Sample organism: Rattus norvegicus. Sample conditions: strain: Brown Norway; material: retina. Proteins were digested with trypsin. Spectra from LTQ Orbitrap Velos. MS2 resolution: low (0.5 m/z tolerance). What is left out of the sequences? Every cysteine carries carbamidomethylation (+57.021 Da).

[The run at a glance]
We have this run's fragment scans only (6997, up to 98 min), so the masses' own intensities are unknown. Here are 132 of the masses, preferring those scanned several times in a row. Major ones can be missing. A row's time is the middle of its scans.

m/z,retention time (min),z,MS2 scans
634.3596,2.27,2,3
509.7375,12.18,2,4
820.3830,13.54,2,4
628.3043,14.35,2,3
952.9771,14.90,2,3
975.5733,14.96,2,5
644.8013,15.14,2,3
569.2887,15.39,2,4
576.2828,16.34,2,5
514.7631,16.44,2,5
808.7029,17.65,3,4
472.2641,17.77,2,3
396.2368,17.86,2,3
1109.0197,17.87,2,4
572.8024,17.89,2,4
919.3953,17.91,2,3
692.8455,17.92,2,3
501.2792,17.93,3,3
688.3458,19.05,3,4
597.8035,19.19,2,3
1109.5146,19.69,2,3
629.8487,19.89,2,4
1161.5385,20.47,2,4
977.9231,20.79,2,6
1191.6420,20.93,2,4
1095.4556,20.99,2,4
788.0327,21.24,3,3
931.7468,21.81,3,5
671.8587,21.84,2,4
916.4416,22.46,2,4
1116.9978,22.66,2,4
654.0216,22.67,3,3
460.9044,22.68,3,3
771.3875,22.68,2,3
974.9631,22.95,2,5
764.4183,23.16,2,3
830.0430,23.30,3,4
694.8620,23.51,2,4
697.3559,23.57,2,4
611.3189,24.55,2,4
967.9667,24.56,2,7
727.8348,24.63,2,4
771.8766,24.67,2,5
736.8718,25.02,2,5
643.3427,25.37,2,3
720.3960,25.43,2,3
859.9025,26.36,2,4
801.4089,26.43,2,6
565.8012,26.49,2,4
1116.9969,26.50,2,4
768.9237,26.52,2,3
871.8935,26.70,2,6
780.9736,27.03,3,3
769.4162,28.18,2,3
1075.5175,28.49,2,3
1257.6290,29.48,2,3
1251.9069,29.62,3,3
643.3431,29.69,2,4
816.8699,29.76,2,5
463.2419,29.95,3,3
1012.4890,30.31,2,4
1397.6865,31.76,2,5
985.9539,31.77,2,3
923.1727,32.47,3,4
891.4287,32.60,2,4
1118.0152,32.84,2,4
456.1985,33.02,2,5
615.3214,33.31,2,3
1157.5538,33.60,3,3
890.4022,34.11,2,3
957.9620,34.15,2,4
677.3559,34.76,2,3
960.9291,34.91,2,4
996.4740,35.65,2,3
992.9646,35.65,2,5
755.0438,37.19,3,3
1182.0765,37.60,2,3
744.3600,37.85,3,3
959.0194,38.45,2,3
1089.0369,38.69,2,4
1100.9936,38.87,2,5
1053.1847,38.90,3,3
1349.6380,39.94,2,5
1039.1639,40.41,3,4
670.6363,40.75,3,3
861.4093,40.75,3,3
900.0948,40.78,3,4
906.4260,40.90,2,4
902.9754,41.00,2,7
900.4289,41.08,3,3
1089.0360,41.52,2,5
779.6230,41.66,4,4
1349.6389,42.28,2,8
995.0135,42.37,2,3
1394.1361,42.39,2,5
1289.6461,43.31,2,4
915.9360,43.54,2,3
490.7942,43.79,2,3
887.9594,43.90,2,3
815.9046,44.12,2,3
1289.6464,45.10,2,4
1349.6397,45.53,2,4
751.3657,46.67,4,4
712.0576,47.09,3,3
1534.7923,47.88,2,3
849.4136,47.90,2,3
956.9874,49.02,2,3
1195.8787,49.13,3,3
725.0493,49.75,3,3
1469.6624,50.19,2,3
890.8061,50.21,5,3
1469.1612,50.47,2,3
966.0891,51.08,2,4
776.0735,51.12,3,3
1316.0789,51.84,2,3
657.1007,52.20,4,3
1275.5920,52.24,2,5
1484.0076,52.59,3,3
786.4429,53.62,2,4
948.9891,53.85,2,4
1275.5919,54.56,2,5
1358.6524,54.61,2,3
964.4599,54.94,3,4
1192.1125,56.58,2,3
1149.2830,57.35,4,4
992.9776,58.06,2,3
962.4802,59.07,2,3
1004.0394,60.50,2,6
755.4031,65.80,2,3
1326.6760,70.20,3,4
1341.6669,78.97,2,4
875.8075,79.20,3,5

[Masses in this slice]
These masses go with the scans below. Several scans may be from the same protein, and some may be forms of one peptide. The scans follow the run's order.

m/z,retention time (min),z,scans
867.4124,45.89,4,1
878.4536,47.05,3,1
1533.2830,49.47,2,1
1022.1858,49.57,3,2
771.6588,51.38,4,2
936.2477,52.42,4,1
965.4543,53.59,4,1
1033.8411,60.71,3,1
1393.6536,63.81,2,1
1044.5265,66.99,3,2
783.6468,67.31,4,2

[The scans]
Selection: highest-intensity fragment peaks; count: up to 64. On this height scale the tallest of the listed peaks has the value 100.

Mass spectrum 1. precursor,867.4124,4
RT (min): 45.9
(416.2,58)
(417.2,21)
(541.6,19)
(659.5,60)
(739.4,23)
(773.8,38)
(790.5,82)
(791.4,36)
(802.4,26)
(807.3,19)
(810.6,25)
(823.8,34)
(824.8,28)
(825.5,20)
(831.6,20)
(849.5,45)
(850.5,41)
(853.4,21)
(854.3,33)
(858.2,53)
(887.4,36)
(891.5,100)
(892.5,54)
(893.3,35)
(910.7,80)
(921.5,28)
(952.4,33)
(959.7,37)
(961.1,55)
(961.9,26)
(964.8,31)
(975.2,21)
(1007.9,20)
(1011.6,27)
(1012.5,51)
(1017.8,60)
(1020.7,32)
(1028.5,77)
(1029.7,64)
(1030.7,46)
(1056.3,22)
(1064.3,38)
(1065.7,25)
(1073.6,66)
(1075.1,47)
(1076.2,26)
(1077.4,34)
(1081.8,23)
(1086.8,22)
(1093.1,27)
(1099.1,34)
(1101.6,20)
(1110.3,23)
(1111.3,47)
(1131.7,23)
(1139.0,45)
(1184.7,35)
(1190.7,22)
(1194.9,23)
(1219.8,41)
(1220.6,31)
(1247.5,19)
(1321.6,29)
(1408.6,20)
Proposed sequence: YGSHKDLYILMSHTSGSAAEAFAHTMQDLQR picked at isotope +1
P(correct): 85%
Peaks accounted for:
| m/z | ion |
|---|---|
| 416.2 | y3+ |
| 417.2 | y3+ M+1 |
| 659.5 | y5+ |
| 790.5 | y6+ |
| 791.4 | y6+ M+1 |
| 823.8 | b14++ |
| 891.5 | y7+ |
| 892.5 | y7+ M+1 |
| 910.7 | y17++ |
| 961.1 | y18++ |
| 975.2 | b18++ |
| 1007.9 | y27+++ |
| 1017.8 | b28+++ |
| 1028.5 | y8+ |
| 1075.1 | b20++ |
| 1077.4 | b9+ |
| 1101.6 | b21-H2O++ or y30+++ |
| 1139.0 | y21++ |
| 1190.7 | b10+ |
| 1194.9 | y22++ |
| 1219.8 | b23++ |
| 1321.6 | b11+ |
| 1408.6 | b12+ |

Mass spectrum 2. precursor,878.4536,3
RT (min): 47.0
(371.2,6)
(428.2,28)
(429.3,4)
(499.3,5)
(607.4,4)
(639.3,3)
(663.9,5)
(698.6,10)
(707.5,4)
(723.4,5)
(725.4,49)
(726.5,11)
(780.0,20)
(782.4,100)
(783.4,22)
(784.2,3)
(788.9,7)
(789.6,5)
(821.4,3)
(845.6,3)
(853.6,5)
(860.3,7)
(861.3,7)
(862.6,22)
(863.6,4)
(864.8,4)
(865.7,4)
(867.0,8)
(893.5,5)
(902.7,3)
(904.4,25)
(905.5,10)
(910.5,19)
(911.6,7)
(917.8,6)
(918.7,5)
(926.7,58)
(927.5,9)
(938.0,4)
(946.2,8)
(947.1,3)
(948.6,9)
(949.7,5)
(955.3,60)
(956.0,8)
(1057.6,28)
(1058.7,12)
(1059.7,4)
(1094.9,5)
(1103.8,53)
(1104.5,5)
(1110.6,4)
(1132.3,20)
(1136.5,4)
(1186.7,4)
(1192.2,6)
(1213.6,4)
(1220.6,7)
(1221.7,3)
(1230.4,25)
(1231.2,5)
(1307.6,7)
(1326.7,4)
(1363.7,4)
Proposed sequence: HNPGGPSSAVPLVLSYFQGPEAGPVR
P(correct): 90%
Peaks accounted for:
| m/z | ion |
|---|---|
| 371.2 | y3+ |
| 428.2 | y4+ |
| 429.3 | y4+ M+1 |
| 499.3 | y5+ |
| 607.4 | b13++ |
| 663.9 | b14++ |
| 698.6 | b15-H2O++ |
| 725.4 | y7+ |
| 726.5 | y7+ M+1 |
| 780.0 | b16-H2O++ |
| 782.4 | y8+ |
| 783.4 | y8+ M+1 |
| 788.9 | b16++ |
| 862.6 | b17++ |
| 865.7 | y16++ |
| 893.5 | y9-NH3+ |
| 904.4 | b10+ |
| 905.5 | b10+ M+1 |
| 910.5 | y9+ |
| 911.6 | y9+ M+1 |
| 926.7 | b18++ |
| 955.3 | b19++ |
| 1057.6 | y10+ |
| 1058.7 | y10+ M+1 |
| 1103.8 | b22++ |
| 1132.3 | b23++ |
| 1213.6 | b13+ |
| 1220.6 | y11+ |
| 1221.7 | y11+ M+1 |
| 1230.4 | b25++ |
| 1307.6 | y12+ |
| 1326.7 | b14+ |

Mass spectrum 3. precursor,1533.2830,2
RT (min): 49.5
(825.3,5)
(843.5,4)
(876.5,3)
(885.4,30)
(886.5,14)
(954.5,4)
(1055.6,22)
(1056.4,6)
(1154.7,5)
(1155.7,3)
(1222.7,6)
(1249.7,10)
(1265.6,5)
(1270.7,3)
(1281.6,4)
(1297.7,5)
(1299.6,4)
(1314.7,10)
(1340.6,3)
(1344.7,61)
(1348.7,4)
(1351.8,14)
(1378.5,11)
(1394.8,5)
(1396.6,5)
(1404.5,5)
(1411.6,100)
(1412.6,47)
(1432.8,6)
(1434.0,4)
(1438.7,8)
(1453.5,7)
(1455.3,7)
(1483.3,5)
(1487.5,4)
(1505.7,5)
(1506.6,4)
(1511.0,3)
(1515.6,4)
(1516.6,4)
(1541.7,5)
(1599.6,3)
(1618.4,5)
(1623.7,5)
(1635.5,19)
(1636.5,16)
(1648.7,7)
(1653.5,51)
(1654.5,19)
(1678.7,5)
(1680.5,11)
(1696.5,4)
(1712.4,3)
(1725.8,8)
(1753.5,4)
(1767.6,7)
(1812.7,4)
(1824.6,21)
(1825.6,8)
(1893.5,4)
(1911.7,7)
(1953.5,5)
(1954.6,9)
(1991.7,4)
Proposed sequence: SLGPLGGGGQTWEGSGVLPCVGIPAEQALEK picked at isotope +1
P(correct): 85%
Peaks accounted for:
| m/z | ion |
|---|---|
| 885.4 | y8+ |
| 886.5 | y8+ M+1 |
| 1055.6 | y10+ |
| 1314.7 | y12+ |
| 1411.6 | y13+ |
| 1412.6 | y13+ M+1 |
| 1623.7 | y15+ |
| 1635.5 | b18-H2O+ |
| 1636.5 | b18-H2O+ M+1 |
| 1653.5 | b18+ |
| 1654.5 | b18+ M+1 |
| 1680.5 | y16+ |
| 1824.6 | y18+ |
| 1825.6 | y18+ M+1 |
| 1991.7 | b21-H2O+ |

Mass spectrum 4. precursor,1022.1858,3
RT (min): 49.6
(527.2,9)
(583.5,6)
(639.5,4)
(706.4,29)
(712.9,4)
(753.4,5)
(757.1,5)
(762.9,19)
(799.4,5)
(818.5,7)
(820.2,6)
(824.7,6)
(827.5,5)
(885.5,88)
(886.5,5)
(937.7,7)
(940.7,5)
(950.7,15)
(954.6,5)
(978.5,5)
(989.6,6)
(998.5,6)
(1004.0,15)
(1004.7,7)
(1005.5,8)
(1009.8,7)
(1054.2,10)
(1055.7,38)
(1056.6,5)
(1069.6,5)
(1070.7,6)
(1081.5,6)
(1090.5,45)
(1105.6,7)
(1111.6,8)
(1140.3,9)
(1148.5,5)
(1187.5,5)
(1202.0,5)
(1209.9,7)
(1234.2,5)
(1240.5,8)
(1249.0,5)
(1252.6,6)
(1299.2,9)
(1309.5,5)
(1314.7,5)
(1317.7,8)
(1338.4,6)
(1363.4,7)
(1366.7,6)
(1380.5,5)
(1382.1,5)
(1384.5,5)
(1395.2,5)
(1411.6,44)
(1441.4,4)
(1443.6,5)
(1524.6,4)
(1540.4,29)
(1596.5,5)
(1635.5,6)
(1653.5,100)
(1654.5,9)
Proposed sequence: SLGPLGGGGQTWEGSGVLPCVGIPAEQALEK
P(correct): 90%
Peaks accounted for:
| m/z | ion |
|---|---|
| 706.4 | y13++ |
| 762.9 | y14++ |
| 827.5 | b18++ |
| 885.5 | y8+ |
| 886.5 | y8+ M+1 |
| 998.5 | y9+ |
| 1005.5 | b21++ |
| 1055.7 | y10+ |
| 1056.6 | y10+ M+1 |
| 1070.7 | y20++ |
| 1090.5 | b23++ |
| 1111.6 | b12+ |
| 1240.5 | b13+ |
| 1299.2 | y26++ |
| 1314.7 | y12+ |
| 1384.5 | b15+ |
| 1411.6 | y13+ |
| 1524.6 | y14+ |
| 1540.4 | b17+ |
| 1653.5 | b18+ |
| 1654.5 | b18+ M+1 |

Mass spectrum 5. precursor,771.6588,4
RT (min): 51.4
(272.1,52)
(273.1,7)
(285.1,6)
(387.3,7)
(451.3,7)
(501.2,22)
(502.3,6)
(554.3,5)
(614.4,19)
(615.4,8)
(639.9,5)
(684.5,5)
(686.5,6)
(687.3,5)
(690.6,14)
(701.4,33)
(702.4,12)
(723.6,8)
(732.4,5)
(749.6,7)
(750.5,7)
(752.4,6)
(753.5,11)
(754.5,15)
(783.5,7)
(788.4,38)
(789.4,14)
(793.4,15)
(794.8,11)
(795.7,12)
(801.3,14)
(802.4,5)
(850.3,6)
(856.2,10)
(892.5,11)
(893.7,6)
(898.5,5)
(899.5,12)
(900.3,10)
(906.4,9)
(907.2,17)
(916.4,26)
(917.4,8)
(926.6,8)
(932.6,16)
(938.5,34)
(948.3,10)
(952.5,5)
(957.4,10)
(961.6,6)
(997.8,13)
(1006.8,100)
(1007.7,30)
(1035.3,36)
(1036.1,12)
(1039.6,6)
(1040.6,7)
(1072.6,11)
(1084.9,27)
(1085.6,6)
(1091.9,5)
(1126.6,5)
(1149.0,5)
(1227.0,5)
Proposed sequence: SHEILGISDPQTLAHVLTVGVQSSLNDPR
P(correct): 99%
Peaks accounted for:
| m/z | ion |
|---|---|
| 272.1 | y2+ |
| 387.3 | y3+ |
| 501.2 | y4+ |
| 502.3 | y4+ M+1 |
| 614.4 | y5+ |
| 615.4 | y5+ M+1 |
| 639.9 | b12++ |
| 690.6 | b20+++ |
| 701.4 | y6+ |
| 702.4 | y6+ M+1 |
| 788.4 | y7+ |
| 789.4 | y7+ M+1 |
| 898.5 | y8-H2O+ |
| 906.4 | b17++ |
| 916.4 | y8+ |
| 917.4 | y8+ M+1 |
| 938.5 | b27+++ |
| 952.5 | b9+ |
| 957.4 | b18++ |
| 1006.8 | b19++ |
| 1035.3 | b20++ |
| 1072.6 | y10+ |
| 1084.9 | b21++ |

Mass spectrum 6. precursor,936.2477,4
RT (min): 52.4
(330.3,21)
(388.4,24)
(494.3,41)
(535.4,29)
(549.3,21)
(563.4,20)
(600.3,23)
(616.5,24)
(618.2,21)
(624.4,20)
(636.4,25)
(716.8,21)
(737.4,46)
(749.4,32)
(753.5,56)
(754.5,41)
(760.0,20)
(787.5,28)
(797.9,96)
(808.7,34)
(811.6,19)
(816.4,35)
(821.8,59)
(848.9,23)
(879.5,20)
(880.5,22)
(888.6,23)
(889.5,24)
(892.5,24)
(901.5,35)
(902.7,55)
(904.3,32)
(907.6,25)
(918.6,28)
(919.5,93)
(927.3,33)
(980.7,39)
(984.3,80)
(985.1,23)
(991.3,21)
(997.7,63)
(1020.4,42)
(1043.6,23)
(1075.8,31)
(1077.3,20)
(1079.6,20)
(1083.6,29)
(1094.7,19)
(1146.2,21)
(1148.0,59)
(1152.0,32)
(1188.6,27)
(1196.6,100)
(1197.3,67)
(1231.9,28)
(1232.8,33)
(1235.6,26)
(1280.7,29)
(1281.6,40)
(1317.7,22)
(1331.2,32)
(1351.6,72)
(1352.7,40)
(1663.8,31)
Proposed sequence: LFISYEPSTLEAPQQAPALTDLTREELLAQIQR
P(correct): 90%
Peaks accounted for:
| m/z | ion |
|---|---|
| 624.4 | b5+ |
| 753.5 | b6+ |
| 797.9 | y21+++ |
| 821.8 | y22+++ |
| 879.5 | b16-H2O++ |
| 888.6 | b16++ |
| 919.5 | b8-H2O+ |
| 984.3 | y17++ |
| 997.7 | y27+++ |
| 1079.6 | b20++ |
| 1083.6 | y19++ |
| 1094.7 | y29+++ |
| 1148.0 | y20++ |
| 1196.6 | y21++ |
| 1231.9 | y22++ |
| 1280.7 | b11+ |
| 1351.6 | b12+ |
| 1663.8 | b30++ |

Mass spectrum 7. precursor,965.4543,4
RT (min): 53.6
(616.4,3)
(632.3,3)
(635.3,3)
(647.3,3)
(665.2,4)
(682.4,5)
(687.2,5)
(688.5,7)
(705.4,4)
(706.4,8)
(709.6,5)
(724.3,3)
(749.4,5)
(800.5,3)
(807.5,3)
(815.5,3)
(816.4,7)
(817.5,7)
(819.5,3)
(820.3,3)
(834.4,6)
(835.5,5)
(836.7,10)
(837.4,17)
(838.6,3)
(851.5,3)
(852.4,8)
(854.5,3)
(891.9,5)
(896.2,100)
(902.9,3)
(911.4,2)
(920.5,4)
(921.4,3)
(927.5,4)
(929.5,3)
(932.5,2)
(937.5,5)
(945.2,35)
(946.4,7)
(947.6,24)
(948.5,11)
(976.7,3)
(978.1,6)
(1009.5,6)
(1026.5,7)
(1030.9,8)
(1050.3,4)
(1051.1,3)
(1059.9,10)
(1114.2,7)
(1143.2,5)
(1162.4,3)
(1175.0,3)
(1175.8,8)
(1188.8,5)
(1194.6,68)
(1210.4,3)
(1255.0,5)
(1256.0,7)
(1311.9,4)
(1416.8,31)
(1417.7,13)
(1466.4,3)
Proposed sequence: YNPGSYSSAVPLLCSYFFEEEPRQHLYSVFDR picked at isotope +1
P(correct): 99%
Peaks accounted for:
| m/z | ion |
|---|---|
| 682.4 | b6+ |
| 837.4 | y19+++ |
| 927.5 | b9+ |
| 945.2 | b17-H2O++ or y22+++ |
| 1026.5 | b10+ |
| 1059.9 | y26+++ |
| 1194.6 | y30+++ |
| 1416.8 | y22++ |
| 1466.4 | y23++ |

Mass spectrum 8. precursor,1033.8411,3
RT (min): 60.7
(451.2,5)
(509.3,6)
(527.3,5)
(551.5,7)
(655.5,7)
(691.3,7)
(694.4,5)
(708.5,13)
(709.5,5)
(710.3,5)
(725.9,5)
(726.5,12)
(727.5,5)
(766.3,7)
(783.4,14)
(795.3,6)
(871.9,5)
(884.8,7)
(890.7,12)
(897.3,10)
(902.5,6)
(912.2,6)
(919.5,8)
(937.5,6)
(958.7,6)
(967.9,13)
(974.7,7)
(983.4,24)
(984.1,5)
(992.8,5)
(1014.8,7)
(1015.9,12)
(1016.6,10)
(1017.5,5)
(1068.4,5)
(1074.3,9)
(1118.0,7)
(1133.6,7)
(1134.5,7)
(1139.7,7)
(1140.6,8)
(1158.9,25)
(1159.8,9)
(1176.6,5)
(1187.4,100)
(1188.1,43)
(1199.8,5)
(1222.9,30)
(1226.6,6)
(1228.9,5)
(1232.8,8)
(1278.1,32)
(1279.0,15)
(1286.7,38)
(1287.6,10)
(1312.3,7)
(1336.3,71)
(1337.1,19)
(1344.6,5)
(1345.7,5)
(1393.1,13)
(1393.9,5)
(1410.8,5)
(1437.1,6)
Proposed sequence: AENLVESFFEKTEM(+15.99)AGKIFAGHIANSDK
P(correct): 90%
Lower-ranked matches: AGSVLVQAGPWVGYEQANCKGEQFVFEK picked at isotope +1 - 5%
Peaks accounted for, taking the likeliest candidate:
| m/z | ion |
|---|---|
| 509.3 | b5-H2O+ |
| 527.3 | b5+ |
| 766.3 | y7-H2O+ |
| 871.9 | b15++ |
| 967.9 | y18++ |
| 1158.9 | b21++ |
| 1222.9 | y22++ |
| 1278.1 | y23-H2O++ |
| 1286.7 | y23++ |
| 1336.3 | y24++ |
| 1393.1 | y25++ |

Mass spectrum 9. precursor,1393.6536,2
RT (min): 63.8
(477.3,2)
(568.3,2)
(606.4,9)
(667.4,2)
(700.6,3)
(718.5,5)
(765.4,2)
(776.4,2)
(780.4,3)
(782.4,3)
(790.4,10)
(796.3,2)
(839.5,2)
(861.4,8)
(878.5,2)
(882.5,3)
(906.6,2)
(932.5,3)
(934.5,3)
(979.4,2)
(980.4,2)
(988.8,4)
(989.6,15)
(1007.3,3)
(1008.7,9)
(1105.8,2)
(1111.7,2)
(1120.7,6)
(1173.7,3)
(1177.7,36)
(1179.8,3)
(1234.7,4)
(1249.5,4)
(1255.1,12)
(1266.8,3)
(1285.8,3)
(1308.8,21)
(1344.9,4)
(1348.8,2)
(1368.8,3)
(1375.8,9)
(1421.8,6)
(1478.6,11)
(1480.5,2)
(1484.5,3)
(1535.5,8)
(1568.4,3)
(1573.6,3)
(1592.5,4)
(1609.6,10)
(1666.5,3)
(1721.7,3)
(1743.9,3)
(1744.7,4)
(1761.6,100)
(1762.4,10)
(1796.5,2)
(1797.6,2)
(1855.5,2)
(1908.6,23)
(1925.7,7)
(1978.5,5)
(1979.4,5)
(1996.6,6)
Proposed sequence: VLLDNYCFPENLMGMQAAIEQAMK
P(correct): 99%
Peaks accounted for:
| m/z | ion |
|---|---|
| 477.3 | y4+ |
| 606.4 | y5+ |
| 718.5 | b6+ |
| 790.4 | y7+ |
| 878.5 | b7+ |
| 989.6 | y9+ |
| 1007.3 | b8-H2O+ |
| 1008.7 | b8-NH3+ |
| 1120.7 | y10+ |
| 1177.7 | y11+ |
| 1308.8 | y12+ |
| 1421.8 | y13+ |
| 1478.6 | b12+ |
| 1592.5 | b13-NH3+ |
| 1609.6 | b13+ |
| 1743.9 | y16-H2O+ |
| 1744.7 | y16-NH3+ |
| 1761.6 | y16+ |
| 1908.6 | y17+ or b16-NH3+ |
| 1925.7 | b16+ |

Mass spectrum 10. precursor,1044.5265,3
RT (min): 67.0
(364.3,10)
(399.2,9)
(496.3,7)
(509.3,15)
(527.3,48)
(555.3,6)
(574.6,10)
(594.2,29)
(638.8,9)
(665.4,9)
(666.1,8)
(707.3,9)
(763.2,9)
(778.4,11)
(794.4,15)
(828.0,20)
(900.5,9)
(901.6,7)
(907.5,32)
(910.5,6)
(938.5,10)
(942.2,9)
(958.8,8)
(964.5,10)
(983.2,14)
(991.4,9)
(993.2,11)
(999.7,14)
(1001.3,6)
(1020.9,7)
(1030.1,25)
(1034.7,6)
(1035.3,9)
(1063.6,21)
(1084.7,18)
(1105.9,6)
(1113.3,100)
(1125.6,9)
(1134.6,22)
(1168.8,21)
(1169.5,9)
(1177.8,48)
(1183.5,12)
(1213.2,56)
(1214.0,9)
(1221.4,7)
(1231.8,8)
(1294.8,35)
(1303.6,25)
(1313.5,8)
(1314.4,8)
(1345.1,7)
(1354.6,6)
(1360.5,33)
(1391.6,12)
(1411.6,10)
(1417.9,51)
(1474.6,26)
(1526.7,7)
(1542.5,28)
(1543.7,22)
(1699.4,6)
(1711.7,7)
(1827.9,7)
Proposed sequence: ALIDMYAEGVADLDEIVLHYPYIPPGEK
P(correct): 99%
Peaks accounted for:
| m/z | ion |
|---|---|
| 509.3 | y5-H2O+ |
| 527.3 | y5+ |
| 707.3 | b6+ |
| 778.4 | b7+ |
| 828.0 | y14++ |
| 900.5 | y8+ |
| 907.5 | b8+ |
| 942.2 | y16++ |
| 964.5 | b9+ |
| 999.7 | y17++ |
| 1020.9 | y27+++ |
| 1035.3 | y18++ or b19++ |
| 1063.6 | y9+ or b10+ |
| 1084.7 | y19++ |
| 1113.3 | y20++ |
| 1134.6 | b11+ |
| 1168.8 | y21-H2O++ |
| 1177.8 | y21++ |
| 1213.2 | y22++ |
| 1294.8 | y23++ |
| 1303.6 | b23++ |
| 1360.5 | y24++ |
| 1417.9 | y25++ |
| 1474.6 | y26++ |

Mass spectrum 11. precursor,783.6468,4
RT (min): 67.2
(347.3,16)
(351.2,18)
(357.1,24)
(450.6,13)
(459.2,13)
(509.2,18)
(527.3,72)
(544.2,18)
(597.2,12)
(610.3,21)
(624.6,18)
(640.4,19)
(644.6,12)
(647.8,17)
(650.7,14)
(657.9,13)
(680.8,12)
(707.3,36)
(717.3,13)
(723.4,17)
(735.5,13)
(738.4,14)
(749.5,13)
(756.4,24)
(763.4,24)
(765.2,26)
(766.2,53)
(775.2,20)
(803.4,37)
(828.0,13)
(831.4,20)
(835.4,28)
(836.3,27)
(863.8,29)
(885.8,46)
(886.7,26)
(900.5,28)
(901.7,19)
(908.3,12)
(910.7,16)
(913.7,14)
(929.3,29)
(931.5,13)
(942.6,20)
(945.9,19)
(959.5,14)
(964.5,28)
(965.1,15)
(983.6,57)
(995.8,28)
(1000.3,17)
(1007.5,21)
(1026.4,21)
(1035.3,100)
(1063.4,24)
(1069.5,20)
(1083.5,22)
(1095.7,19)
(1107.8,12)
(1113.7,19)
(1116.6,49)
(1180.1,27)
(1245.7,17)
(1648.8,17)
Same neutral mass as scan 10, in a different charge state and at about the same time. The peaks in common include scan 10's b6+, b9+, y5+, y8+ and y14++.
Proposed sequence: ALIDMYAEGVADLDEIVLHYPYIPPGEK
P(correct): 99%
Peaks accounted for:
| m/z | ion |
|---|---|
| 509.2 | y5-H2O+ |
| 527.3 | y5+ |
| 544.2 | b5+ |
| 640.4 | y6+ |
| 707.3 | b6+ |
| 763.4 | y13++ |
| 803.4 | y7+ |
| 828.0 | y14++ |
| 885.8 | y15++ |
| 900.5 | y8+ |
| 901.7 | y8+ M+1 |
| 964.5 | b9+ |
| 983.6 | y26+++ |
| 1035.3 | y18++ or b19++ |
| 1063.4 | b10+ or y9+ |
| 1116.6 | b20++ |

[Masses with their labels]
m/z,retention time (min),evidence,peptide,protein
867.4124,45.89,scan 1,YGSHKDLYILMSHTSGSAAEAFAHTMQDLQR picked at isotope +1,Rbp3
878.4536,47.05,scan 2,HNPGGPSSAVPLVLSYFQGPEAGPVR,Rbp3
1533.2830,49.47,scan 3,SLGPLGGGGQTWEGSGVLPCVGIPAEQALEK picked at isotope +1,Rbp3
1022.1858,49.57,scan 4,SLGPLGGGGQTWEGSGVLPCVGIPAEQALEK,Rbp3
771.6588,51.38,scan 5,SHEILGISDPQTLAHVLTVGVQSSLNDPR,Rbp3
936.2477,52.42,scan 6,LFISYEPSTLEAPQQAPALTDLTREELLAQIQR,Rbp3
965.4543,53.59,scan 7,YNPGSYSSAVPLLCSYFFEEEPRQHLYSVFDR picked at isotope +1,Rbp3
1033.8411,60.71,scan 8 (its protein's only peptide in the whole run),AENLVESFFEKTEM(+15.99)AGKIFAGHIANSDK,Casp12 (rests on one peptide)
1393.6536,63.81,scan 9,VLLDNYCFPENLMGMQAAIEQAMK,Rbp3
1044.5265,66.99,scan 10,ALIDMYAEGVADLDEIVLHYPYIPPGEK,Gsta3
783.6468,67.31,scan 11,ALIDMYAEGVADLDEIVLHYPYIPPGEK,Gsta3

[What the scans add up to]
- Scans 1, 2, 3, 4, 5, 6, 7 and 9: 7 peptides of Retinol-binding protein 3 (Rbp3, G3V8Q4). These scans cover residues 34-119, 285-315, 478-503, 782-813 and 832-862 of its 1234 residues.